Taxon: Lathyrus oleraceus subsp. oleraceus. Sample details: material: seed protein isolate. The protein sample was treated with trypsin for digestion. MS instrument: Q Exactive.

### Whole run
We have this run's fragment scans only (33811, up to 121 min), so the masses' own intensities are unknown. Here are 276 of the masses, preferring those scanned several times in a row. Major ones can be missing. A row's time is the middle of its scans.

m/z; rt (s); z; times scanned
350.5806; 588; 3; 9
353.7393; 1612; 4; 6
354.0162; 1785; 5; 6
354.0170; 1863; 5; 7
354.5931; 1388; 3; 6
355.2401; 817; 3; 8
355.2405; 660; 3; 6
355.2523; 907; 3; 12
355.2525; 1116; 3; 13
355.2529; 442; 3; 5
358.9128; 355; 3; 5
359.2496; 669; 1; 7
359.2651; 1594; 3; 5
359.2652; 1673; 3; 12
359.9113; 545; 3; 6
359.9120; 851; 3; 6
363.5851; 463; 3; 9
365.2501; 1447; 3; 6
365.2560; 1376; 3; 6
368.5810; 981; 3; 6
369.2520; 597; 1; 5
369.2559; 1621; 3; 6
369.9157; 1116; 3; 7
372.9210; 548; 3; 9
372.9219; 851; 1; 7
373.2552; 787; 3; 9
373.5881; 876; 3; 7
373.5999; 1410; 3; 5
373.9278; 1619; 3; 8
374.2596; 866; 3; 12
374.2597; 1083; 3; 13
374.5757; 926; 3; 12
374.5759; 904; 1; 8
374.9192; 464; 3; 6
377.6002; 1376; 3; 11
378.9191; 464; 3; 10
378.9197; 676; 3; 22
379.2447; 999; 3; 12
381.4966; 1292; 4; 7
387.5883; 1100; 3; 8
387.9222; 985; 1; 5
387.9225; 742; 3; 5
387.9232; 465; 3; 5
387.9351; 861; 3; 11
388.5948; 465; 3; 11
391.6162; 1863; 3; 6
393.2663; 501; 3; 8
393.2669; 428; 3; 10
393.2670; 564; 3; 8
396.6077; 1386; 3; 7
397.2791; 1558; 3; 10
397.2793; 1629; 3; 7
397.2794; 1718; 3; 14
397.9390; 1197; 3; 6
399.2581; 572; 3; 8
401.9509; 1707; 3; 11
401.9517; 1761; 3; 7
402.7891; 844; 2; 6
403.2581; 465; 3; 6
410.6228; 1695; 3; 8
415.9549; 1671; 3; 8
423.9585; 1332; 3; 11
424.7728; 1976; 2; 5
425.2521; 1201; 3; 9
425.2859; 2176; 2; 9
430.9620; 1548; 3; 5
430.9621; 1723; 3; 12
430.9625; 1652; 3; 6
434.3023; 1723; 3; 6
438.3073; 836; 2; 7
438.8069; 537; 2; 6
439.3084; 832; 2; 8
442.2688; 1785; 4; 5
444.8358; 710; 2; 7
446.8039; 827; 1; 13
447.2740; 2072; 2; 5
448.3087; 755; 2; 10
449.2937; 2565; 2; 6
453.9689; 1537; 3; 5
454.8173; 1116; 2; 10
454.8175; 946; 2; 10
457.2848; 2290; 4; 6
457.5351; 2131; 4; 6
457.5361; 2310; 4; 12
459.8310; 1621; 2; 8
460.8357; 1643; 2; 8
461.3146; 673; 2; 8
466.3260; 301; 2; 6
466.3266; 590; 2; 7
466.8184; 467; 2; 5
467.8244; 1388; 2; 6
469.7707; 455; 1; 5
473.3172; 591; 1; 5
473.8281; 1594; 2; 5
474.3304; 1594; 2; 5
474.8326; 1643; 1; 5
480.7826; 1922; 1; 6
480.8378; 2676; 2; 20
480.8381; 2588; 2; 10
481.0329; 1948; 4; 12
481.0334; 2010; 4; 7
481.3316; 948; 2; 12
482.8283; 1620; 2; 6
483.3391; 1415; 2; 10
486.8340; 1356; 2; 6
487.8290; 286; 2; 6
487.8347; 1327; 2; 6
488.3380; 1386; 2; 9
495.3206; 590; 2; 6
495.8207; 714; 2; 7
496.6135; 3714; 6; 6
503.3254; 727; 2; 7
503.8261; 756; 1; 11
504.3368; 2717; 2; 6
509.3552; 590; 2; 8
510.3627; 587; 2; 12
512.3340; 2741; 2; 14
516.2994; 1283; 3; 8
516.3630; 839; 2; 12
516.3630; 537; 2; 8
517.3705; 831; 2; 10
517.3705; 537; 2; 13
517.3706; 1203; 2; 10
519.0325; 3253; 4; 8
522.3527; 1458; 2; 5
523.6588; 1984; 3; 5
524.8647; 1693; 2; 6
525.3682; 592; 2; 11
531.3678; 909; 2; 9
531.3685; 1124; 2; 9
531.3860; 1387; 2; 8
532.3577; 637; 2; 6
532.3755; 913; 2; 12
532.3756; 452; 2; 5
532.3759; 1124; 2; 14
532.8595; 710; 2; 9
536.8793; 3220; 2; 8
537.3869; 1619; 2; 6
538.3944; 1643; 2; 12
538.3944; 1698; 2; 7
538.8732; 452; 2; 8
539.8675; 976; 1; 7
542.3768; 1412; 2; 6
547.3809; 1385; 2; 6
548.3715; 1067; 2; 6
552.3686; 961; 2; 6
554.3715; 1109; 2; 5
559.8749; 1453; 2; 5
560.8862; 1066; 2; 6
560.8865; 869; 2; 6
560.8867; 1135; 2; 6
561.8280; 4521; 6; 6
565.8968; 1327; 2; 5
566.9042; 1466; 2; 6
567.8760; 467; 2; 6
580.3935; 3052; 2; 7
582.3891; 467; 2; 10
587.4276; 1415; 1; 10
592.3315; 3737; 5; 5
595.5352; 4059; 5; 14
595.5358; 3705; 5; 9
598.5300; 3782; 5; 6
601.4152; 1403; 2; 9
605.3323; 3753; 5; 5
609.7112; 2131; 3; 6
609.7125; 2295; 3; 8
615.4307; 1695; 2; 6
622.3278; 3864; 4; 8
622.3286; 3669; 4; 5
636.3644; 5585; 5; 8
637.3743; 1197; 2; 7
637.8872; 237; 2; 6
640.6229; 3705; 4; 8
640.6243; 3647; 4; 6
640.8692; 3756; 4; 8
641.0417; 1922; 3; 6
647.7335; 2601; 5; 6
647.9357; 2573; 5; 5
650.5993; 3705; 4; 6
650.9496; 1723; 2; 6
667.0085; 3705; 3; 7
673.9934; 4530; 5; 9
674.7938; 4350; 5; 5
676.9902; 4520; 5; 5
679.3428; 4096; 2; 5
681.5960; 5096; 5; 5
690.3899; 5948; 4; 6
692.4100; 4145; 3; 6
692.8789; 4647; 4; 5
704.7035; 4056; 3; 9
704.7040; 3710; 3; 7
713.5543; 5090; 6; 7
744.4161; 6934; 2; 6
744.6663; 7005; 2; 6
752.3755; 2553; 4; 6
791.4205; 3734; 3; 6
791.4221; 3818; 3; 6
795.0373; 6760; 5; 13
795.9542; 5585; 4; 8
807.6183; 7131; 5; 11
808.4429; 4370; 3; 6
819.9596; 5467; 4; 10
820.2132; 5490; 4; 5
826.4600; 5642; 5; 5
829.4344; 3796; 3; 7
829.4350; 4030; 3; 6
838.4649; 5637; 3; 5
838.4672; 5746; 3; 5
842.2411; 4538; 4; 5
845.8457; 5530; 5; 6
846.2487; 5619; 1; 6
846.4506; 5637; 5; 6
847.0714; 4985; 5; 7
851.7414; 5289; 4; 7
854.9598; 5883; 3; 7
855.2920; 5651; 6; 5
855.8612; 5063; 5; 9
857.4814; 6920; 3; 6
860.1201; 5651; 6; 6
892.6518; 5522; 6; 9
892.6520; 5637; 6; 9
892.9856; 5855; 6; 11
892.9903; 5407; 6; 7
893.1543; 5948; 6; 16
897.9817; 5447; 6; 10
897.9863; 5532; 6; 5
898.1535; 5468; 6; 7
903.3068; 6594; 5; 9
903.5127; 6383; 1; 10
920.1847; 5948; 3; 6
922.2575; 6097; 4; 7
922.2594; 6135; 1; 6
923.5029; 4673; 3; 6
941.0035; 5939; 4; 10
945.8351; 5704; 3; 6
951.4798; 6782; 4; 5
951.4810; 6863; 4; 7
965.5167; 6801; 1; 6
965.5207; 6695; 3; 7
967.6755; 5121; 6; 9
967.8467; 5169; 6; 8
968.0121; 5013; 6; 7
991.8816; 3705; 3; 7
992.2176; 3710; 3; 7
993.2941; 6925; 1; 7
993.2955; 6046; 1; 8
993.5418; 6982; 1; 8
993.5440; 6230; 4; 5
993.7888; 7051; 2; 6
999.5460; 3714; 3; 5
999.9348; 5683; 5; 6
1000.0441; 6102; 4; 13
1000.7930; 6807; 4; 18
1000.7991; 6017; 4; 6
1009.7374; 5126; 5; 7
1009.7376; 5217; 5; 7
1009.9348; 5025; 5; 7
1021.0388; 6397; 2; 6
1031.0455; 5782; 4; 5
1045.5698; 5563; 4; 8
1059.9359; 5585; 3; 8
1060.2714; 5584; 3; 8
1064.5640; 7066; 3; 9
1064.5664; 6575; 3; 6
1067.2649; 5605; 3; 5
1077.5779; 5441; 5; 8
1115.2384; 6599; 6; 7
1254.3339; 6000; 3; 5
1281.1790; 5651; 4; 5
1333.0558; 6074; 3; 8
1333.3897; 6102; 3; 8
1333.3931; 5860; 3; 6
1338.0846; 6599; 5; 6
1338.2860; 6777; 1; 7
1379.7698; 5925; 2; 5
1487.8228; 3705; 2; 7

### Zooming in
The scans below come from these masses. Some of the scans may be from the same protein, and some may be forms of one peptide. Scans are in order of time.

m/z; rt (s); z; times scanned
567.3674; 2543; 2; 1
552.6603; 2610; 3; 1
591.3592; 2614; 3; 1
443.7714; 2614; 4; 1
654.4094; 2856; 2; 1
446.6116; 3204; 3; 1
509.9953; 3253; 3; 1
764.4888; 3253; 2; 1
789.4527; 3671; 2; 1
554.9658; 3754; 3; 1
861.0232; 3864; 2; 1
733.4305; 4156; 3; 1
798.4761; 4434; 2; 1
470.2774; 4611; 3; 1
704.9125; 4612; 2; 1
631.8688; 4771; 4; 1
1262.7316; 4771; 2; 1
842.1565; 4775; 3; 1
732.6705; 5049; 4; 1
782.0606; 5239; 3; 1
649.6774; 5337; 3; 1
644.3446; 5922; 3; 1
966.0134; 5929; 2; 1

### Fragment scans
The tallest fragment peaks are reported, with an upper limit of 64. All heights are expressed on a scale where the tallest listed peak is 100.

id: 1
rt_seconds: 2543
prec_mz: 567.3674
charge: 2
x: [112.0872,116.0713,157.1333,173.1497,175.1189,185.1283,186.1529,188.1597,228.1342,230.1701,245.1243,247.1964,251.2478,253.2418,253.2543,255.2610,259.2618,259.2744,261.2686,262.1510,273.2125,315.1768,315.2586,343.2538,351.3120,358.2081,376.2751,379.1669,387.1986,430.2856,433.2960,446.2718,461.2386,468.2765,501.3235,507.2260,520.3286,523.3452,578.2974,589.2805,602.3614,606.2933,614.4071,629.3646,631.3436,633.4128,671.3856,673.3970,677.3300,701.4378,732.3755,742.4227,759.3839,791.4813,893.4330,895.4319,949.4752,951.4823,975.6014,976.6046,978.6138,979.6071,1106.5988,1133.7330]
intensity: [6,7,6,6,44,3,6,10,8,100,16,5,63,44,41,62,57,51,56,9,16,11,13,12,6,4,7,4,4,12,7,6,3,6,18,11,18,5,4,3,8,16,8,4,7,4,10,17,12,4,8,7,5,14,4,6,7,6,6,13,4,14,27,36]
Fragment ions: y1 376.2751 | y2 433.2960 | y3 520.3286 | y4 633.4128 | y6 791.4813 | b1 343.2538 | b2 430.2856 | b3 501.3235 | b4 614.4071 | b5 701.4378 | a1 315.2586 | prec 1133.7330 | intact tag 230.1701
Best candidate: [TMT6plex]-ISAISGK[TMT6plex] (confidence 90%)
From: MD-2-related lipid-recognition domain-containing protein (KIW84_075517, A0A9D4VX07)

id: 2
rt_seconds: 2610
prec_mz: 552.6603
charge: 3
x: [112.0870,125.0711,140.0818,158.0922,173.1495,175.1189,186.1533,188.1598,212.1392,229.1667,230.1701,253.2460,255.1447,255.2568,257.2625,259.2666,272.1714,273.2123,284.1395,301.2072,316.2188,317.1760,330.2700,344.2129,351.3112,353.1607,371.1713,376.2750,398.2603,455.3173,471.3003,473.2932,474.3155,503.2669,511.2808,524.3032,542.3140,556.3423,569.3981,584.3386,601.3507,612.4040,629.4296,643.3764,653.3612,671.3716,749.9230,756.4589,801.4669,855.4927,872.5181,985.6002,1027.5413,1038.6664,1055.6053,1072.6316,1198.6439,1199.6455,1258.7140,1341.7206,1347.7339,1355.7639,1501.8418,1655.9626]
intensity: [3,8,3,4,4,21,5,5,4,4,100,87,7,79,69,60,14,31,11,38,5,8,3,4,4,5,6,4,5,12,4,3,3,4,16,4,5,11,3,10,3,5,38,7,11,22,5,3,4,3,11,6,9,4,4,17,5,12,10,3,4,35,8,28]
Fragment ions: y1 175.1189 | y2 272.1714 | y3 629.4296 | y5 872.5181 | y6 985.6002 | y7 1072.6316 | y8 1258.7140 | y9 1355.7639 | b1 301.2072 | b2 398.2603 | b3 584.3386 | b4 671.3716 | b7 1027.5413 | y1-NH3 158.0922 | y2-NH3 255.1447 | y3-NH3 612.4040 | y5-NH3 855.4927 | y7-NH3 1055.6053 | b4-H2O 653.3612 | a1 273.2123 | a3 556.3423 | a4 643.3764 | prec 1655.9626 | internal-PWS-H2O 353.1607 | internal-PWS 371.1713 | internal-QDK[TMT6plex] 601.3507 | imm R-NH3 112.0870 | intact tag 230.1701
Best candidate: [TMT6plex]-APWSIQDK[TMT6plex]PR (confidence 99%)
From: Beta-hexosaminidase (KIW84_035628, A0A9D5B6X5)

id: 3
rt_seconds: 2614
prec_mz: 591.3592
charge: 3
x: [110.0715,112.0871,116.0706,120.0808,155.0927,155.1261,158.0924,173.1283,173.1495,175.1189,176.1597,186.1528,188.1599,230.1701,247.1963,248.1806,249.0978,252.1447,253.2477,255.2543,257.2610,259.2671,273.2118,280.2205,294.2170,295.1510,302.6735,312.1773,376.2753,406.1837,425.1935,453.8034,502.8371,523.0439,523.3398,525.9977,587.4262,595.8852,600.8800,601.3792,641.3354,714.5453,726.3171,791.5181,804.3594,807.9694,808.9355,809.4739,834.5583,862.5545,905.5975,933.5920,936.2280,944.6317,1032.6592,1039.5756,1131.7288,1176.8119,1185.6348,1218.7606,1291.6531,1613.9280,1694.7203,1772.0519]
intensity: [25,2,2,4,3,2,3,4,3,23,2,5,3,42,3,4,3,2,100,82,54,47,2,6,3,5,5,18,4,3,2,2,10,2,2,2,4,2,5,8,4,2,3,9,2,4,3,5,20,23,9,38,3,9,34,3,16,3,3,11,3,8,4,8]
Fragment ions: y1 175.1189 | y2 312.1773 | y5 641.3354 | y11 1185.6348 | b1 587.4262 | b1++ 294.2170 | b3 791.5181 | b4 862.5545 | b5 933.5920 | b6 1032.6592 | b7 1131.7288 | b8 1218.7606 | y1-NH3 158.0924 | y2-NH3 295.1510 | b8-H2O++ 600.8800 | a4 834.5583 | a5 905.5975 | prec 1772.0519 | imm H 110.0715 | imm R-NH3 112.0871 | imm F 120.0808 | intact tag 230.1701
Best candidate: [TMT6plex]-K[TMT6plex]FGAAVVSLEHR (confidence 99%)
From: Serine protease eda2 (KIW84_042964, A0A9D4XE43)

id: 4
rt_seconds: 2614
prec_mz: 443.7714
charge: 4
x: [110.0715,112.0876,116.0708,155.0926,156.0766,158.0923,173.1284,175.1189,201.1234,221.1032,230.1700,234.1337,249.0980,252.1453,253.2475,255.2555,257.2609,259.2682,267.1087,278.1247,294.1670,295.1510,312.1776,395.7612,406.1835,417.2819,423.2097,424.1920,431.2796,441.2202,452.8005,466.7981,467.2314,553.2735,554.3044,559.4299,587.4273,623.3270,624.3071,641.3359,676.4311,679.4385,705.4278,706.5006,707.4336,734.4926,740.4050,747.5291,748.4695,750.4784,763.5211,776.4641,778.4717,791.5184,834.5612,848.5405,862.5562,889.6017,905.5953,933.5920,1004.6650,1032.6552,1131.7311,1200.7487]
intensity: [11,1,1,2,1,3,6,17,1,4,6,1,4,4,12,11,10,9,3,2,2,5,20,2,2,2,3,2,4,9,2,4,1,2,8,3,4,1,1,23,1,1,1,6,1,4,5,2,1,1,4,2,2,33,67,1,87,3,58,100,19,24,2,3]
Same neutral mass as scan 3, in a different charge state and at about the same time. The peaks in common include scan 3's b3, b4, b5, b6, b7, y1, y2 and y5.
Fragment ions: y1 175.1189 | y2 312.1776 | y3 441.2202 | y4 554.3044 | y5 641.3359 | y6 740.4050 | b1 587.4273 | b2 734.4926 | b3 791.5184 | b4 862.5562 | b5 933.5920 | b6 1032.6552 | b7 1131.7311 | y1-NH3 158.0923 | y2-H2O 294.1670 | y2-NH3 295.1510 | y3-H2O 423.2097 | y3-NH3 424.1920 | y5-H2O 623.3270 | y5-NH3 624.3071 | b8-H2O 1200.7487 | a1 559.4299 | a2 706.5006 | a3 763.5211 | a4 834.5612 | a5 905.5953 | a6 1004.6650 | internal-SL-CO 173.1284 | internal-SL 201.1234 | internal-EH-H2O 249.0980 | internal-EH 267.1087 | imm H 110.0715 | imm R-NH3 112.0876 | intact tag 230.1700
Best candidate: [TMT6plex]-K[TMT6plex]FGAAVVSLEHR (confidence 99%)
From: Serine protease eda2 (KIW84_042964, A0A9D4XE43)

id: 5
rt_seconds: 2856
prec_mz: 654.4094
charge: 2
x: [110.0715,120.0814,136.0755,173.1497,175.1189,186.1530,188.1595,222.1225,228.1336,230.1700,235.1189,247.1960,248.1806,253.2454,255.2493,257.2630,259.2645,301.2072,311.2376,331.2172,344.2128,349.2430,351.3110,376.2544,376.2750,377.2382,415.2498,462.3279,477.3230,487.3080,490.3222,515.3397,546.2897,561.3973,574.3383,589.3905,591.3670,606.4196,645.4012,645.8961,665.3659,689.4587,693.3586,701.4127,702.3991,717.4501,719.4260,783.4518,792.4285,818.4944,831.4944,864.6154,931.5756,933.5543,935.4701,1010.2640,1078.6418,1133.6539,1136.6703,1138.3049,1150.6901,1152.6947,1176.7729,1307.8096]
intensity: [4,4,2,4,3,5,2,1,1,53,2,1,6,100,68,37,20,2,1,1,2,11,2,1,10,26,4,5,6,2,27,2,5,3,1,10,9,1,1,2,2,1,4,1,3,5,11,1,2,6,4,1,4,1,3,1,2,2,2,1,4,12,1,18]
Fragment ions: y1 376.2750 | y2 477.3230 | y3 591.3670 | y4 719.4260 | y5 818.4944 | y6 931.5756 | b1 377.2382 | b2 490.3222 | b3 589.3905 | b4 717.4501 | b5 831.4944 | y3-NH3 574.3383 | y4-H2O 701.4127 | y4-NH3 702.3991 | a1 349.2430 | a2 462.3279 | a3 561.3973 | a4 689.4587 | prec-H2O++ 645.4012 | prec-NH3++ 645.8961 | prec 1307.8096 | imm F 120.0814 | intact tag 230.1700
Best candidate: [TMT6plex]-FLVQNTK[TMT6plex] (confidence 99%)
From: isoleucine--tRNA ligase (KIW84_073892, A0A9D4VQP5)

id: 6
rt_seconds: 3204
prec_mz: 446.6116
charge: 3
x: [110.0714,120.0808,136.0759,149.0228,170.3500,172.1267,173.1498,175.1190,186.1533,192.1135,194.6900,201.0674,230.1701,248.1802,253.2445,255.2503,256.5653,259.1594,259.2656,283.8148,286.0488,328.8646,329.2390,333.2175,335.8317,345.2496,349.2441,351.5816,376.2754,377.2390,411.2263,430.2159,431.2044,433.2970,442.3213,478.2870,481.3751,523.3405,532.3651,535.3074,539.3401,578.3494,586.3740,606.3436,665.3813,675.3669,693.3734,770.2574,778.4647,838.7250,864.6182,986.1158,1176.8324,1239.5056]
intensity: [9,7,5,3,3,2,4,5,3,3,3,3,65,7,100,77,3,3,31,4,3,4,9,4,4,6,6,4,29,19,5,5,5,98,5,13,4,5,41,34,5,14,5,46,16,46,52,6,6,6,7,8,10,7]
Fragment ions: y1 376.2754 | y2 433.2970 | y3 532.3651 | b1 377.2390 | b2 478.2870 | b3 535.3074 | b4 606.3436 | b5 693.3734 | b5-H2O 675.3669 | a1 349.2441 | a4 578.3494 | a5 665.3813 | imm F 120.0808 | intact tag 230.1701
Best candidate: [TMT6plex]-FTGASLVGK[TMT6plex] (confidence 99%)
From: isoleucine--tRNA ligase (KIW84_073892, A0A9D4VQP5)

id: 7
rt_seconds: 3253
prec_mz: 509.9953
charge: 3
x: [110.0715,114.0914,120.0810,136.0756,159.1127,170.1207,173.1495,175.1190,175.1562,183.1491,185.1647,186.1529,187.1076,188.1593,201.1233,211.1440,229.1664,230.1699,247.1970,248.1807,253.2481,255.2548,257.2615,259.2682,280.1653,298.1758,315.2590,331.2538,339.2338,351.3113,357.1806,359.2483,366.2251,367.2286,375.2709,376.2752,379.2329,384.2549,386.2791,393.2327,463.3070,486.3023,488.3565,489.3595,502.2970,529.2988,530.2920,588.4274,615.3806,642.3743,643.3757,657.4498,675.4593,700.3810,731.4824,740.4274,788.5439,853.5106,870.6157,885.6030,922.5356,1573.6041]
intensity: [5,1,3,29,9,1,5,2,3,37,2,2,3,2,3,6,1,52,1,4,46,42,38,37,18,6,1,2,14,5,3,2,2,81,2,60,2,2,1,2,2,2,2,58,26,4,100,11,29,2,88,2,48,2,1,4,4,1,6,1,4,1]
Fragment ions: y1 376.2752 | y2 489.3595 | y3 588.4274 | y4 675.4593 | y5 788.5439 | y6 885.6030 | b1 367.2286 | b2 530.2920 | b3 643.3757 | b4 740.4274 | b5 853.5106 | y1-NH3 359.2483 | y4-H2O 657.4498 | b6-H2O 922.5356 | a1 339.2338 | a2 502.2970 | a3 615.3806 | internal-SV-CO 159.1127 | internal-LP-CO 183.1491 | internal-SV 187.1076 | internal-IS 201.1233 | internal-LP 211.1440 | internal-PIS-H2O 280.1653 | internal-PIS 298.1758 | imm H 110.0715 | imm Y 136.0756 | intact tag 230.1699
Best candidate: [TMT6plex]-HYLPISVIK[TMT6plex] (confidence 99%)
From: Beta-hexosaminidase (KIW84_035628, A0A9D5B6X5)

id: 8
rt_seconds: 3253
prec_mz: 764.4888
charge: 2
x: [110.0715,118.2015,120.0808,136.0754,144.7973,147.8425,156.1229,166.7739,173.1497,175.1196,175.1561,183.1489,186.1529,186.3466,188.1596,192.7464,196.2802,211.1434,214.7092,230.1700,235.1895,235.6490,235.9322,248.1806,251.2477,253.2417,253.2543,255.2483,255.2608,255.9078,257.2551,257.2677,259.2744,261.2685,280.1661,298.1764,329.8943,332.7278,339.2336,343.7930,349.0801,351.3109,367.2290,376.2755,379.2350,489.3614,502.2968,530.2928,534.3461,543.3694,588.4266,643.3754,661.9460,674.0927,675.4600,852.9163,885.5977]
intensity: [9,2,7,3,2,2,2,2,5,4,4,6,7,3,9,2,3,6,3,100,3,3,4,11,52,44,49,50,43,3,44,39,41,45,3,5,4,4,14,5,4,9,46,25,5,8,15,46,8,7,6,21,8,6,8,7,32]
The same neutral mass as scan 7, in a different charge state and at about the same time. The peaks in common include scan 7's b1, b2, b3, y1, y2, y3, y4 and y6.
Fragment ions: y1 376.2755 | y2 489.3614 | y3 588.4266 | y4 675.4600 | y6 885.5977 | b1 367.2290 | b2 530.2928 | b3 643.3754 | a1 339.2336 | a2 502.2968 | internal-PIS-H2O 280.1661 | internal-PIS 298.1764 | imm H 110.0715 | imm Y 136.0754 | intact tag 230.1700
Best candidate: [TMT6plex]-HYLPISVIK[TMT6plex] (confidence 99%)
From: Beta-hexosaminidase (KIW84_035628, A0A9D5B6X5)

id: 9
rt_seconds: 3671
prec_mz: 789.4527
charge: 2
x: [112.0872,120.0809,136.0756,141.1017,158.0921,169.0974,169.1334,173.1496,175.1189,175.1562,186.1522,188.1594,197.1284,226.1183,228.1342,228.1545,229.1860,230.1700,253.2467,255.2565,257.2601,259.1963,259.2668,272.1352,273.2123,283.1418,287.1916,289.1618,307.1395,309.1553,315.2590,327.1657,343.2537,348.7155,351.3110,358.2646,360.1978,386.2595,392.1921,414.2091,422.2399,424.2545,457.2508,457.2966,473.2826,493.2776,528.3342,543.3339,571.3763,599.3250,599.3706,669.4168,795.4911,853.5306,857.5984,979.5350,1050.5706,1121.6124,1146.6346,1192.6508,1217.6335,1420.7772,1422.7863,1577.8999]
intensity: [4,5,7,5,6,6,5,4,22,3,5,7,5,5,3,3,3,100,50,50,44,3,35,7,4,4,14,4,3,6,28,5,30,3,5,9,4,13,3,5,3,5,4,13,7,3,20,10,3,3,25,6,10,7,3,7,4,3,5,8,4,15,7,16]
Fragment ions: y1 175.1189 | y8 979.5350 | y9 1050.5706 | y10 1121.6124 | y11 1192.6508 | b1 287.1916 | b2 386.2595 | b3 457.2966 | b4 528.3342 | b5 599.3706 | b7 795.4911 | y1-NH3 158.0921 | y3-NH3 392.1921 | a1 259.1963 | a2 358.2646 | a5 571.3763 | prec 1577.8999 | internal-PVIN 424.2545 | imm R-NH3 112.0872 | imm F 120.0809 | imm Y 136.0756 | intact tag 230.1700
Best candidate: [TMT6plex]-GVAAAPVINFYAR (confidence 99%)
From: Beta-hexosaminidase (KIW84_035628, A0A9D5B6X5)

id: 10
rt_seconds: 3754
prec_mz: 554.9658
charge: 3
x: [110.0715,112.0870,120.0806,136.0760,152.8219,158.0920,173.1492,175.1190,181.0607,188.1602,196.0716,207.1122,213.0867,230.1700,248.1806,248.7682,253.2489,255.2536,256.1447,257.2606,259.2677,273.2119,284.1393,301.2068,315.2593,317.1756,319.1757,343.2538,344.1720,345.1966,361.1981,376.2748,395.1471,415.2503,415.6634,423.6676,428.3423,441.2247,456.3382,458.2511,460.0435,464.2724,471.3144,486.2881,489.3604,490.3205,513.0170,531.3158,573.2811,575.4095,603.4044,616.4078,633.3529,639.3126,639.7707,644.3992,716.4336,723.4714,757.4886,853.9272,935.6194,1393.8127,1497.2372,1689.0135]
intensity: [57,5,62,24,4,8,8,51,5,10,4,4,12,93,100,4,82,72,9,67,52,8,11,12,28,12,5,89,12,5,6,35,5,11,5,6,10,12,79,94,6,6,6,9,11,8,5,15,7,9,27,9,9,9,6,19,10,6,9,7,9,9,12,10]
Fragment ions: y1 175.1190 | y2 361.1981 | y3 458.2511 | y4 573.2811 | b1 343.2538 | b2 456.3382 | b3 603.4044 | y1-NH3 158.0920 | y2-NH3 344.1720 | y3-NH3 441.2247 | a1 315.2593 | a2 428.3423 | a3 575.4095 | imm R-NH3 112.0870 | imm F 120.0806 | intact tag 230.1700
Best candidate: [TMT6plex]-IIFTNGSQDPWR (confidence 99%)
From: Serine protease eda2 (KIW84_042964, A0A9D4XE43)

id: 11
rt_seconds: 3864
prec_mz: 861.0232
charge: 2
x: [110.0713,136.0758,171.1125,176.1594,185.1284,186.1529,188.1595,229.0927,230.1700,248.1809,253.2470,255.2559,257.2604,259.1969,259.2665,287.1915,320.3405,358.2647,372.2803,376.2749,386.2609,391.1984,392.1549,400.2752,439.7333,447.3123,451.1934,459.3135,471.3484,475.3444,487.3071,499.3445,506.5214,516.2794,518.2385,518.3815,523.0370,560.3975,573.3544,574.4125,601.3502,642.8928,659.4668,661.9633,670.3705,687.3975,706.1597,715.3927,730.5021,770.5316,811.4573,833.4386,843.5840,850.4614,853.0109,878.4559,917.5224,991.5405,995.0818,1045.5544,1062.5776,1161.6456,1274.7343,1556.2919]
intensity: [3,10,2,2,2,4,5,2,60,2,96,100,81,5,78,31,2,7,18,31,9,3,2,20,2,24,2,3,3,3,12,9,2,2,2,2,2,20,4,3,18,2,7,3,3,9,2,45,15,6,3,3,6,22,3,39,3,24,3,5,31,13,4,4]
Fragment ions: y1 376.2749 | y2 447.3123 | y3 560.3975 | y4 659.4668 | y5 730.5021 | y6 843.5840 | b1 287.1915 | b2 400.2752 | b3 487.3071 | b4 601.3502 | b5 715.3927 | b6 878.4559 | b7 991.5405 | b8 1062.5776 | b9 1161.6456 | b10 1274.7343 | y1-H2O 358.2647 | b8-NH3 1045.5544 | a1 259.1969 | a2 372.2803 | a3 459.3135 | a4 573.3544 | a5 687.3975 | a6 850.4614 | internal-AV 171.1125 | internal-IA 185.1284 | internal-NN 229.0927 | internal-NYI 391.1984 | internal-NNY 392.1549 | imm Y 136.0758 | intact tag 230.1700
Best candidate: [TMT6plex]-GISNNYIAVLAK[TMT6plex] (confidence 99%)
From: Serine protease eda2 (KIW84_042964, A0A9D4XE43)

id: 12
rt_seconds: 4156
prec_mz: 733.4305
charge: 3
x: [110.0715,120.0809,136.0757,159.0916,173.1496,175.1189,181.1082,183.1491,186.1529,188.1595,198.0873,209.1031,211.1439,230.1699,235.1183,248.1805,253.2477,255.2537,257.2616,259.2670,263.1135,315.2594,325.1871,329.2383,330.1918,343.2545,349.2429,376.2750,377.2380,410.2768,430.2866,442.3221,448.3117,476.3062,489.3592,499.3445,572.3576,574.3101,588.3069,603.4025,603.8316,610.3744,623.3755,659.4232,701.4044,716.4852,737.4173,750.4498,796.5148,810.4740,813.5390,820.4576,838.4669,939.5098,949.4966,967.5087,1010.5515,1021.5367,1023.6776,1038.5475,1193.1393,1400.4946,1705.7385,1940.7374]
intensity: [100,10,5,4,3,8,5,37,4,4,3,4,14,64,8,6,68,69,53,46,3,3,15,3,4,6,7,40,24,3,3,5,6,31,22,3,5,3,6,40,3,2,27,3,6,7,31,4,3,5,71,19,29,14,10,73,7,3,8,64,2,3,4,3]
Fragment ions: y1 376.2750 | y2 489.3592 | y3 603.4025 | y4 716.4852 | y5 813.5390 | y7 1023.6776 | b1 377.2380 | b2 476.3062 | b3 623.3755 | b4 737.4173 | b5 838.4669 | b6 967.5087 | b7 1038.5475 | b8++ 588.3069 | y5-NH3 796.5148 | y8-NH3++ 572.3576 | b5-H2O 820.4576 | b6-H2O 949.4966 | a1 349.2429 | a2 448.3117 | a5 810.4740 | a6 939.5098 | a7 1010.5515 | internal-AH-CO 181.1082 | internal-PI-CO 183.1491 | internal-AH 209.1031 | internal-PI 211.1439 | internal-HP 235.1183 | internal-PIN 325.1871 | imm H 110.0715 | imm F 120.0809 | intact tag 230.1699
Best candidate: [TMT6plex]-FVFNTEAHPIPINLK[TMT6plex] (confidence 99%)
From: alpha-1,2-Mannosidase (KIW84_015077, A0A9D5H091)

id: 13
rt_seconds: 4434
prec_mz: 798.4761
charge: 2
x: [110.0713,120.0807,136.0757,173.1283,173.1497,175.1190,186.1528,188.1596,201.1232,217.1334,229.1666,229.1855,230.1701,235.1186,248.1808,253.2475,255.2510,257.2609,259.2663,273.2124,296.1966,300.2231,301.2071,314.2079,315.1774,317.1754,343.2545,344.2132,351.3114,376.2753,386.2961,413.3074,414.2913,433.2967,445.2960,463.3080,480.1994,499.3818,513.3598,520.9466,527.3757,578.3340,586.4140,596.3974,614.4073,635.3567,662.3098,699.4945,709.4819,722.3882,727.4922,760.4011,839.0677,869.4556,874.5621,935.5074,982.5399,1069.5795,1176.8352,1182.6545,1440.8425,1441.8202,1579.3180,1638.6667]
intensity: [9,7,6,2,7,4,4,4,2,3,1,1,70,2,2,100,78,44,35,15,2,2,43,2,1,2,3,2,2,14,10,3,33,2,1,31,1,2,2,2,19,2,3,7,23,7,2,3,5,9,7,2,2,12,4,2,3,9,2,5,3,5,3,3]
Fragment ions: y1 376.2753 | y2 463.3080 | y3 578.3340 | y4 635.3567 | y5 722.3882 | y6 869.4556 | y7 982.5399 | y8 1069.5795 | y9 1182.6545 | b1 301.2071 | b2 414.2913 | b3 527.3757 | b4 614.4073 | b5 727.4922 | b6 874.5621 | y2-H2O 445.2960 | b4-H2O 596.3974 | b5-H2O 709.4819 | a1 273.2124 | a2 386.2961 | a3 499.3818 | a4 586.4140 | a5 699.4945 | internal-ILS-H2O 296.1966 | internal-ILS 314.2079 | imm F 120.0807 | intact tag 230.1701
Best candidate: [TMT6plex]-AILSLFSGDSK[TMT6plex] (confidence 99%)
From: isoleucine--tRNA ligase (KIW84_073892, A0A9D4VQP5)

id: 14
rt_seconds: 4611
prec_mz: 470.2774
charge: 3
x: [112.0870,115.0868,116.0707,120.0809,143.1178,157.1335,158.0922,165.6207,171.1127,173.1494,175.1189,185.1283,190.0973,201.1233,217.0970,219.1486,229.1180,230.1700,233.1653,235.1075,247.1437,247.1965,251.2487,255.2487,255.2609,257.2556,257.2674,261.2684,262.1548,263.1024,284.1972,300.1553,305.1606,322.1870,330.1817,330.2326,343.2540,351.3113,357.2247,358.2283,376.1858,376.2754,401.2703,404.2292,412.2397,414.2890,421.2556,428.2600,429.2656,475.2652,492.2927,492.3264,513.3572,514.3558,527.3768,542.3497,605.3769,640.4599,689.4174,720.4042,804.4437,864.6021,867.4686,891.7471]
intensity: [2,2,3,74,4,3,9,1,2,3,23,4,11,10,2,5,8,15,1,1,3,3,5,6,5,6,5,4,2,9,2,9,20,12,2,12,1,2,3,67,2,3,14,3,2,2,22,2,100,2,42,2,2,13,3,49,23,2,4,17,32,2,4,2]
Fragment ions: y1 175.1189 | y2 322.1870 | y3 421.2556 | y4 492.2927 | y5 605.3769 | y6 720.4042 | y7 867.4686 | b1 358.2283 | b2 429.2656 | b3 542.3497 | b4 689.4174 | b5 804.4437 | y1-NH3 158.0922 | y2-NH3 305.1606 | y3-NH3 404.2292 | y4-NH3 475.2652 | b2-NH3 412.2397 | a1 330.2326 | a2 401.2703 | a3 514.3558 | internal-AV-CO 143.1178 | internal-AL-CO 157.1335 | internal-AV 171.1127 | internal-AL 185.1283 | internal-DL-CO 201.1233 | internal-VF-CO 219.1486 | internal-DL 229.1180 | internal-FD-CO 235.1075 | internal-VF 247.1437 | internal-FD 263.1024 | internal-LAV 284.1972 | internal-DLA 300.1553 | internal-LFD 376.1858 | imm R-NH3 112.0870 | imm F 120.0809 | intact tag 230.1700
Best candidate: [TMT6plex]-QALFDLAVFR (confidence 99%)
From: Serine protease eda2 (KIW84_042964, A0A9D4XE43)

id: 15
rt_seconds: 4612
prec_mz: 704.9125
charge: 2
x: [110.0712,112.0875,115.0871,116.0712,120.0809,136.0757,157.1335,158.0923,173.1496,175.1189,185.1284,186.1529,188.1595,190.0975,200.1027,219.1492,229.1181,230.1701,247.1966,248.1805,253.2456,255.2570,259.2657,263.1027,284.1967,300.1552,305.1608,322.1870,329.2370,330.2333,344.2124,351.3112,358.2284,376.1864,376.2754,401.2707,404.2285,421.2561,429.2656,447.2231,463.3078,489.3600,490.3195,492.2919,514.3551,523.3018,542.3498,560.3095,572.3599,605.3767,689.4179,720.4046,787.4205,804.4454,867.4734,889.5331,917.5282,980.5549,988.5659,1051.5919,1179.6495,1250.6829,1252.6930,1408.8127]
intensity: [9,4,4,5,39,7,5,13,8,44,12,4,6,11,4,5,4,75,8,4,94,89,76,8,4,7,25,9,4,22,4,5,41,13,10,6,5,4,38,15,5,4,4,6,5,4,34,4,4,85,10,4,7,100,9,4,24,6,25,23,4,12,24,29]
Same neutral mass as scan 14, at another charge and at about the same time. The peaks in common include scan 14's b5, y1, y2, y3, y4, y5, y6 and y7.
Fragment ions: y1 175.1189 | y2 322.1870 | y3 421.2561 | y4 492.2919 | y5 605.3767 | y6 720.4046 | y7 867.4734 | y8 980.5549 | y9 1051.5919 | b1 358.2284 | b2 429.2656 | b3 542.3498 | b4 689.4179 | b5 804.4454 | b6 917.5282 | b7 988.5659 | y1-NH3 158.0923 | y2-NH3 305.1608 | y3-NH3 404.2285 | b5-NH3 787.4205 | a1 330.2333 | a2 401.2707 | a3 514.3551 | a6 889.5331 | prec 1408.8127 | internal-AL-CO 157.1335 | internal-AL 185.1284 | internal-DL 229.1181 | internal-FD 263.1027 | internal-LAV 284.1967 | internal-DLA 300.1552 | internal-LFD 376.1864 | internal-ALFD 447.2231 | imm R-NH3 112.0875 | imm F 120.0809 | intact tag 230.1701
Best candidate: [TMT6plex]-QALFDLAVFR (confidence 99%)
From: Serine protease eda2 (KIW84_042964, A0A9D4XE43)

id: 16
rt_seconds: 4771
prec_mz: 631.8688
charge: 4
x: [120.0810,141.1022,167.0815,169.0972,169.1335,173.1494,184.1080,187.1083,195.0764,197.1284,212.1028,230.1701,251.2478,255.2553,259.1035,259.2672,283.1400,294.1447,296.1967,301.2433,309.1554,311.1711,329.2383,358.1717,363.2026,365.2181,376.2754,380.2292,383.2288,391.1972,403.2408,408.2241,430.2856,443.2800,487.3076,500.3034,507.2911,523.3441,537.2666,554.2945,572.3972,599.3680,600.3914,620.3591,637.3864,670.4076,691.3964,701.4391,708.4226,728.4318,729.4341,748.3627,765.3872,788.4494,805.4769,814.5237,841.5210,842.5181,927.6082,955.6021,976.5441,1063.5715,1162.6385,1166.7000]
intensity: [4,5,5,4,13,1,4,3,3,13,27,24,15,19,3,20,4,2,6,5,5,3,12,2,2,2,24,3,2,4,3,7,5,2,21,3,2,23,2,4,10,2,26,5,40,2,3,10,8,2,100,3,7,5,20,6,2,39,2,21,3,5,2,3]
Fragment ions: y1 376.2754 | y2 523.3441 | y3 637.3864 | y4 708.4226 | y5 805.4769 | y5++ 403.2408 | y7 976.5441 | y8 1063.5715 | y9 1162.6385 | b1 329.2383 | b2 430.2856 | b3 487.3076 | b4 600.3914 | b5 729.4341 | b6 842.5181 | b7 955.6021 | b9 1166.7000 | y3-NH3 620.3591 | y4-NH3 691.3964 | y5-NH3 788.4494 | a1 301.2433 | a4 572.3972 | a5 701.4391 | a6 814.5237 | a7 927.6082 | internal-PA-CO 141.1022 | internal-PA 169.0972 | internal-PV-CO 169.1335 | internal-PN-CO 184.1080 | internal-VS 187.1083 | internal-PV 197.1284 | internal-PN 212.1028 | internal-SGN 259.1035 | internal-NPA 283.1400 | internal-PVV 296.1967 | internal-PNP 309.1554 | internal-NPV 311.1711 | internal-VSGN 358.1717 | internal-PVVS 383.2288 | internal-PNPV 408.2241 | internal-PNPVV 507.2911 | internal-PVVSGN 554.2945 | imm F 120.0810 | intact tag 230.1701
Best candidate: [TMT6plex]-VTGIEILPNPVVSGNPANFK[TMT6plex] (confidence 99%)
From: MD-2-related lipid-recognition domain-containing protein (KIW84_075517, A0A9D4VX07)

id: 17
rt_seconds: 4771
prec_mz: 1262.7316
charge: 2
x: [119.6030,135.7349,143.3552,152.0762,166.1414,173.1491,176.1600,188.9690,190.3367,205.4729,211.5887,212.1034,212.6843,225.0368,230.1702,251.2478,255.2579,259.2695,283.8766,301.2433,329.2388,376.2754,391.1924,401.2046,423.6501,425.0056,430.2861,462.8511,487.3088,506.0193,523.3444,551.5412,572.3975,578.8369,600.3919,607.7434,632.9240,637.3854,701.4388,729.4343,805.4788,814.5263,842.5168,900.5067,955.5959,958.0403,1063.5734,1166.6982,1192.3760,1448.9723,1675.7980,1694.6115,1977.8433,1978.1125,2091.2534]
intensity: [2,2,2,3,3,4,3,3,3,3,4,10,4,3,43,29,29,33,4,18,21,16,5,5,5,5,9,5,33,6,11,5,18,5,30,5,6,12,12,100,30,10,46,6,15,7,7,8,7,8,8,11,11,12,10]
The same neutral mass as scan 16, in a different charge state and at about the same time. Recurring here: scan 16's b6, b7, b9, y1, y2, y3, y5 and y8.
Fragment ions: y1 376.2754 | y2 523.3444 | y3 637.3854 | y5 805.4788 | y8 1063.5734 | b1 329.2388 | b2 430.2861 | b3 487.3088 | b4 600.3919 | b5 729.4343 | b6 842.5168 | b7 955.5959 | b9 1166.6982 | a1 301.2433 | a4 572.3975 | a5 701.4388 | a6 814.5263 | internal-PN 212.1034 | internal-TGIE 401.2046 | intact tag 230.1702
Best candidate: [TMT6plex]-VTGIEILPNPVVSGNPANFK[TMT6plex] (confidence 99%)
From: MD-2-related lipid-recognition domain-containing protein (KIW84_075517, A0A9D4VX07)

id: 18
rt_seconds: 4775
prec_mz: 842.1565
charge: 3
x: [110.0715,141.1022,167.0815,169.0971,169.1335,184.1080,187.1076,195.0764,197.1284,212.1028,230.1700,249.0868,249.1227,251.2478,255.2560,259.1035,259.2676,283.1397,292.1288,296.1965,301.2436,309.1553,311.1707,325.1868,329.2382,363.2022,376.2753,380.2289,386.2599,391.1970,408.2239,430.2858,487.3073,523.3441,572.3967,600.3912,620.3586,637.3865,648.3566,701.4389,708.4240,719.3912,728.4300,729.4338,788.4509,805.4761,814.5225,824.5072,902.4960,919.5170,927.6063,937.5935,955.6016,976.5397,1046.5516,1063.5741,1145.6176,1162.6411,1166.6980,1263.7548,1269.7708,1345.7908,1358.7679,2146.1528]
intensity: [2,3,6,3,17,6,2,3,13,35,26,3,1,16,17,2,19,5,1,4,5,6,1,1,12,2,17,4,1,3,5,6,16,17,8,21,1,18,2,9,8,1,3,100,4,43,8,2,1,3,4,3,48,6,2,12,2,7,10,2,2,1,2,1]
The same neutral mass as scan 17, in a different charge state and at about the same time. The peaks in common include that scan's b5, b7, b9, y1, y2, y3, y5 and y8.
Fragment ions: y1 376.2753 | y2 523.3441 | y3 637.3865 | y4 708.4240 | y5 805.4761 | y6 919.5170 | y7 976.5397 | y8 1063.5741 | y9 1162.6411 | y11 1358.7679 | b1 329.2382 | b2 430.2858 | b3 487.3073 | b4 600.3912 | b5 729.4338 | b7 955.6016 | b9 1166.6980 | b10 1263.7548 | y3-NH3 620.3586 | y5-NH3 788.4509 | y6-NH3 902.4960 | y8-NH3 1046.5516 | y9-NH3 1145.6176 | b6-H2O 824.5072 | b7-H2O 937.5935 | b11-NH3 1345.7908 | a1 301.2436 | a4 572.3967 | a5 701.4389 | a7 927.6063 | internal-PA-CO 141.1022 | internal-PA 169.0971 | internal-PV-CO 169.1335 | internal-PN-CO 184.1080 | internal-VS 187.1076 | internal-PV 197.1284 | internal-PN 212.1028 | internal-SGN 259.1035 | internal-NPA 283.1397 | internal-PVV 296.1965 | internal-PNP 309.1553 | internal-NPV 311.1707 | internal-LPN 325.1868 | internal-PNPV 408.2239 | intact tag 230.1700
Best candidate: [TMT6plex]-VTGIEILPNPVVSGNPANFK[TMT6plex] (confidence 99%)
From: MD-2-related lipid-recognition domain-containing protein (KIW84_075517, A0A9D4VX07)

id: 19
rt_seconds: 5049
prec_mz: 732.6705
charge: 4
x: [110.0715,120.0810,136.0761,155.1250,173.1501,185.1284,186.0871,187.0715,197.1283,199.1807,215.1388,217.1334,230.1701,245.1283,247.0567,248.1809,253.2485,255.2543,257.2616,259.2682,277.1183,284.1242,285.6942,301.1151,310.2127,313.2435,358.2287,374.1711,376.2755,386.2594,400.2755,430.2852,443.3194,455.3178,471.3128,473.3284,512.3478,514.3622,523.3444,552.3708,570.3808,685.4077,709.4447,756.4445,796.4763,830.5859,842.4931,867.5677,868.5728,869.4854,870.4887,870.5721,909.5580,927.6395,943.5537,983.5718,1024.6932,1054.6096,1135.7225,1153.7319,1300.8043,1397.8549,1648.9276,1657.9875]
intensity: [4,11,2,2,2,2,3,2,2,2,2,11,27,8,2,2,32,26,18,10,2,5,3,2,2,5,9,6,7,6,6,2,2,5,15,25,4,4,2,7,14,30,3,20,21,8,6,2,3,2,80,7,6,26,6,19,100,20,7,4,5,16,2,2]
Fragment ions: y1 376.2755 | y2 473.3284 | y3 830.5859 | y4 927.6395 | y5 1024.6932 | y6 1153.7319 | y7 1300.8043 | y8 1397.8549 | b1 358.2287 | b2 471.3128 | b3 570.3808 | b4 685.4077 | b5 756.4445 | b6 870.4887 | b7 983.5718 | b8 1054.6096 | y2-H2O 455.3178 | y6-H2O 1135.7225 | b3-H2O 552.3708 | a2 443.3194 | a6 842.4931 | internal-IA 185.1284 | internal-AN 186.0871 | internal-DA 187.0715 | internal-LT-H2O 197.1283 | internal-LT 215.1388 | internal-PF-CO 217.1334 | internal-PF 245.1283 | internal-C[+45.9877]P 247.0567 | internal-FE 277.1183 | internal-DAN 301.1151 | internal-PFE 374.1711 | imm F 120.0810 | intact tag 230.1701
Best candidate: [+229.1629]-QIVDANIAILTC[+45.9877]PFEPPK[+229.1629]PK[+229.1629] (confidence 90%)
From: T-complex protein 1 subunit epsilon (KIW84_052782, A0A9D4WQZ2)

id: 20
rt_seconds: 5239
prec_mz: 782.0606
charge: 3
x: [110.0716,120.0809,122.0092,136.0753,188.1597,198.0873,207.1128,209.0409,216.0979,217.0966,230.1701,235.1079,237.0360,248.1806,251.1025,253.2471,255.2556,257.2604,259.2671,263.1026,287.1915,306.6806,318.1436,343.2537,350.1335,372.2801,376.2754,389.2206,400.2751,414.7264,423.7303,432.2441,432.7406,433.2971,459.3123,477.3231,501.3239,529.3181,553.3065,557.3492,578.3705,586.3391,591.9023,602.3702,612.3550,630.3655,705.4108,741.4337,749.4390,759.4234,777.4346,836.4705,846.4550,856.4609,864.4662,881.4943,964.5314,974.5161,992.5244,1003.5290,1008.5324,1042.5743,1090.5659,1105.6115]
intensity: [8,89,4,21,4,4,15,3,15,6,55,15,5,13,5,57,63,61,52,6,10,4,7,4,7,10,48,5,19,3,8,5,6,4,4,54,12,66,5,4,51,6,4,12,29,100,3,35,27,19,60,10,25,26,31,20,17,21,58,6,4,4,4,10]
Fragment ions: y1 376.2754 | y2 477.3231 | y3 578.3705 | y4 741.4337 | y5 856.4609 | y6 1003.5290 | y7 1090.5659 | b1 287.1915 | b2 400.2751 | b3 529.3181 | b4 630.3655 | b5 777.4346 | b6 864.4662 | b7 992.5244 | b8 1105.6115 | y2-H2O 459.3123 | b4-H2O 612.3550 | b5-H2O 759.4234 | b6-H2O 846.4550 | b7-H2O 974.5161 | a2 372.2801 | a3 501.3239 | a4 602.3702 | a5 749.4390 | a6 836.4705 | a7 964.5314 | internal-SQ-H2O 198.0873 | internal-FS-CO 207.1128 | internal-C[+45.9877]S-CO 209.0409 | internal-SQ 216.0979 | internal-FS-H2O 217.0966 | internal-FS 235.1079 | internal-C[+45.9877]S 237.0360 | internal-FD 263.1026 | internal-SFD 350.1335 | imm F 120.0809 | imm Y 136.0753 | intact tag 230.1701
Best candidate: [+229.1629]-GLETFSQLC[+45.9877]SFDYTTK[+229.1629] (confidence 90%)
From: Beta-hexosaminidase (KIW84_035628, A0A9D5B6X5)

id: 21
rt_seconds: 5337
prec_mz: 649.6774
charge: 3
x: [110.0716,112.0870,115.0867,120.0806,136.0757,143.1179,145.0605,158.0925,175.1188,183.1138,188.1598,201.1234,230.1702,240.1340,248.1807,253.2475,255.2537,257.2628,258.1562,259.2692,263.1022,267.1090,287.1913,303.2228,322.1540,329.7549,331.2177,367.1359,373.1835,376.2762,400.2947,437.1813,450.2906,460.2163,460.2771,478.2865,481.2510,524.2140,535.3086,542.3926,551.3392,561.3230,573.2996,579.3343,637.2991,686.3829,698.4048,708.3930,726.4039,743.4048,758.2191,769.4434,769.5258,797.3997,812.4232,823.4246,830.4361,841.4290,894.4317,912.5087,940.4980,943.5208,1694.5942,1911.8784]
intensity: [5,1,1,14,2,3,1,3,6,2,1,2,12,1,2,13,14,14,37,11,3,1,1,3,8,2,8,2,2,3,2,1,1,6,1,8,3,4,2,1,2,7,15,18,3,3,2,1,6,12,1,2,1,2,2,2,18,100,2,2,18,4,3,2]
Fragment ions: y1 175.1188 | y2 322.1540 | y3 437.1813 | y4 524.2140 | y5 637.2991 | y8 894.4317 | b1 331.2177 | b2 478.2865 | b3 579.3343 | b4 726.4039 | b5 841.4290 | b6 940.4980 | y1-NH3 158.0925 | y2-CH4SO 258.1562 | y3-CH4SO 373.1835 | y4-CH4SO 460.2163 | y5-CH4SO 573.2996 | y6-CH4SO 686.3829 | y7-CH4SO 743.4048 | y8-CH4SO 830.4361 | y9-CH4SO 943.5208 | b2-H2O 460.2771 | b3-H2O 561.3230 | b4-H2O 708.3930 | b5-H2O 823.4246 | a1 303.2228 | a2 450.2906 | a3 551.3392 | a4 698.4048 | a6 912.5087 | internal-SG 145.0605 | internal-IS-H2O 183.1138 | internal-IS 201.1234 | internal-FD 263.1022 | imm R-NH3 112.0870 | imm F 120.0806 | intact tag 230.1702
Best candidate: [TMT6plex]-TFTFDVISGILSDM[Oxidation]R (confidence 99%)
From: Beta-hexosaminidase (KIW84_035628, A0A9D5B6X5)

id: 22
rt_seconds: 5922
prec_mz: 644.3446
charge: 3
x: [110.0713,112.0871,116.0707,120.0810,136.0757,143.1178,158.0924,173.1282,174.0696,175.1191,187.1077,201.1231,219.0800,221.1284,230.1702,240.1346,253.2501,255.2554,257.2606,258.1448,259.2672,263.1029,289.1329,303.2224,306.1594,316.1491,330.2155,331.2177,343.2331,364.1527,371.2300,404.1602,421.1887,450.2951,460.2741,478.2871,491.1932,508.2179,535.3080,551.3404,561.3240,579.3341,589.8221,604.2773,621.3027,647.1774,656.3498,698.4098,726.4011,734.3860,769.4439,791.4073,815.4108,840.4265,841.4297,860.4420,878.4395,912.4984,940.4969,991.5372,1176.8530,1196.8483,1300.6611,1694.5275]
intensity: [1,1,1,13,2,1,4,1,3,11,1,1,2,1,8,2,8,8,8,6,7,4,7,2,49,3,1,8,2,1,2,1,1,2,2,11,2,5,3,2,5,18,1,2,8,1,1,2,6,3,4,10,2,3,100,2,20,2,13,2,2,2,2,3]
Compared with scan 21, the neutral mass is about 16.00 Da lighter. Shared peaks include that scan's b1, b2, b3, b4, b5, b6 and y1. Moved by the same mass: that scan's y2 to 306.1594, y3 to 421.1887, y4 to 508.2179, y5 to 621.3027, y8 to 878.4395.
Fragment ions: y1 175.1191 | y2 306.1594 | y3 421.1887 | y4 508.2179 | y5 621.3027 | y6 734.3860 | y7 791.4073 | y8 878.4395 | b1 331.2177 | b2 478.2871 | b3 579.3341 | b4 726.4011 | b5 841.4297 | b6 940.4969 | y1-NH3 158.0924 | y2-NH3 289.1329 | y3-NH3 404.1602 | y4-NH3 491.1932 | y5-NH3 604.2773 | b2-H2O 460.2741 | b3-H2O 561.3240 | a1 303.2224 | a2 450.2951 | a3 551.3404 | a4 698.4098 | a6 912.4984 | internal-IS-CO 173.1282 | internal-IS 201.1231 | internal-ISG-H2O 240.1346 | internal-ISG 258.1448 | internal-FD 263.1029 | internal-LSD 316.1491 | internal-TFD 364.1527 | internal-ISGI 371.2300 | imm R-NH3 112.0871 | imm F 120.0810 | intact tag 230.1702
Best candidate: [TMT6plex]-TFTFDVISGILSDMR (confidence 99%)
From: Beta-hexosaminidase (KIW84_035628, A0A9D5B6X5)

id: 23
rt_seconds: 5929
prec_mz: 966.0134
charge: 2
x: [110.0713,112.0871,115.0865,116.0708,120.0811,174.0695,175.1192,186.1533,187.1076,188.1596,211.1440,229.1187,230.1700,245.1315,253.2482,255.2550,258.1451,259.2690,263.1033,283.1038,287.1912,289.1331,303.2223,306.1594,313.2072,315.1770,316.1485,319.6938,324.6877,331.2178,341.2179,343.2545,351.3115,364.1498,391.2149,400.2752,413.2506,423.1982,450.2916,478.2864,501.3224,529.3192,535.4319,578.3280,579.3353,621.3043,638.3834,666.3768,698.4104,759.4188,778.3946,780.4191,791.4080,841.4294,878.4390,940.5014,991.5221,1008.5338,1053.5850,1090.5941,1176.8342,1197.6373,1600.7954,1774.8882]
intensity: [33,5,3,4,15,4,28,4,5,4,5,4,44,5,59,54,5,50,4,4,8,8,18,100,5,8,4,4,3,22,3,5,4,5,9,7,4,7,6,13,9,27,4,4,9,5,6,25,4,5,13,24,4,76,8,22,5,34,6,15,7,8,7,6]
The same neutral mass as scan 22, in a different charge state and at about the same time. The peaks in common include that scan's b3, b5, b6, y1, y2, y5, y7 and y8.
Fragment ions: y1 175.1192 | y2 306.1594 | y5 621.3043 | y7 791.4080 | y8 878.4390 | y9 991.5221 | y10 1090.5941 | y14 1600.7954 | b1 331.2178 | b2 478.2864 | b3 579.3353 | b5 841.4294 | b6 940.5014 | b7 1053.5850 | b9 1197.6373 | y2-NH3 289.1331 | a1 303.2223 | a2 450.2916 | internal-ISG 258.1451 | internal-FD 263.1033 | internal-LSD 316.1485 | internal-TFD 364.1498 | imm R-NH3 112.0871 | imm F 120.0811 | intact tag 230.1700
Best candidate: [TMT6plex]-TFTFDVISGILSDMR (confidence 99%)
From: Beta-hexosaminidase (KIW84_035628, A0A9D5B6X5)

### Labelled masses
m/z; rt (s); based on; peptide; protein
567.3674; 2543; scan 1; [TMT6plex]-ISAISGK[TMT6plex]; MD-2-related lipid-recognition domain-containing protein (A0A9D4VX07)
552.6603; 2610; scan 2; [TMT6plex]-APWSIQDK[TMT6plex]PR; Beta-hexosaminidase (A0A9D5B6X5)
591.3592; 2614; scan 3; [TMT6plex]-K[TMT6plex]FGAAVVSLEHR; Serine protease eda2 (A0A9D4XE43)
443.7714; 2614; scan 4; [TMT6plex]-K[TMT6plex]FGAAVVSLEHR; Serine protease eda2 (A0A9D4XE43)
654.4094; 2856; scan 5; [TMT6plex]-FLVQNTK[TMT6plex]; isoleucine--tRNA ligase (A0A9D4VQP5)
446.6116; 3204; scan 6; [TMT6plex]-FTGASLVGK[TMT6plex]; isoleucine--tRNA ligase (A0A9D4VQP5)
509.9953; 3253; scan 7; [TMT6plex]-HYLPISVIK[TMT6plex]; Beta-hexosaminidase (A0A9D5B6X5)
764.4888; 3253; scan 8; [TMT6plex]-HYLPISVIK[TMT6plex]; Beta-hexosaminidase (A0A9D5B6X5)
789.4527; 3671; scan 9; [TMT6plex]-GVAAAPVINFYAR; Beta-hexosaminidase (A0A9D5B6X5)
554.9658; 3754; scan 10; [TMT6plex]-IIFTNGSQDPWR; Serine protease eda2 (A0A9D4XE43)
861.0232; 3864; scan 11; [TMT6plex]-GISNNYIAVLAK[TMT6plex]; Serine protease eda2 (A0A9D4XE43)
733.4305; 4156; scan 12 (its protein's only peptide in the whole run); [TMT6plex]-FVFNTEAHPIPINLK[TMT6plex]; alpha-1,2-Mannosidase (A0A9D5H091) (rests on one peptide)
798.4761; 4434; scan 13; [TMT6plex]-AILSLFSGDSK[TMT6plex]; isoleucine--tRNA ligase (A0A9D4VQP5)
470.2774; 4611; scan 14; [TMT6plex]-QALFDLAVFR; Serine protease eda2 (A0A9D4XE43)
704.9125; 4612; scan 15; [TMT6plex]-QALFDLAVFR; Serine protease eda2 (A0A9D4XE43)
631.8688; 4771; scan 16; [TMT6plex]-VTGIEILPNPVVSGNPANFK[TMT6plex]; MD-2-related lipid-recognition domain-containing protein (A0A9D4VX07)
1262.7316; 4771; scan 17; [TMT6plex]-VTGIEILPNPVVSGNPANFK[TMT6plex]; MD-2-related lipid-recognition domain-containing protein (A0A9D4VX07)
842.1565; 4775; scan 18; [TMT6plex]-VTGIEILPNPVVSGNPANFK[TMT6plex]; MD-2-related lipid-recognition domain-containing protein (A0A9D4VX07)
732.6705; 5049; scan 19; [+229.1629]-QIVDANIAILTC[+45.9877]PFEPPK[+229.1629]PK[+229.1629]; T-complex protein 1 subunit epsilon (A0A9D4WQZ2)
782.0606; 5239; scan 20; [+229.1629]-GLETFSQLC[+45.9877]SFDYTTK[+229.1629]; Beta-hexosaminidase (A0A9D5B6X5)
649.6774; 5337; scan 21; [TMT6plex]-TFTFDVISGILSDM[Oxidation]R; Beta-hexosaminidase (A0A9D5B6X5)
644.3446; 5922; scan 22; [TMT6plex]-TFTFDVISGILSDMR; Beta-hexosaminidase (A0A9D5B6X5)
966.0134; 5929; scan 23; [TMT6plex]-TFTFDVISGILSDMR; Beta-hexosaminidase (A0A9D5B6X5)

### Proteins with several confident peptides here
- Scans 1, 16, 17 and 18: 2 peptides of MD-2-related lipid-recognition domain-containing protein (KIW84_075517, A0A9D4VX07). These scans cover residues 73-99 of its 186 residues.
- Scans 2, 7, 8, 9, 20, 21, 22 and 23: 5 peptides of Beta-hexosaminidase (KIW84_035628, A0A9D5B6X5). These scans cover residues 163-178, 185-194, 207-215, 314-328 and 527-539 of its 551 residues.
- Scans 3, 4, 10, 11, 14 and 15: 4 peptides of Serine protease eda2 (KIW84_042964, A0A9D4XE43). These scans cover residues 95-118, 141-150 and 400-411 of its 487 residues.
- Scans 5, 6 and 13: 3 peptides of isoleucine--tRNA ligase (KIW84_073892, A0A9D4VQP5). These scans cover residues 313-321, 693-699 and 1109-1119 of its 1180 residues.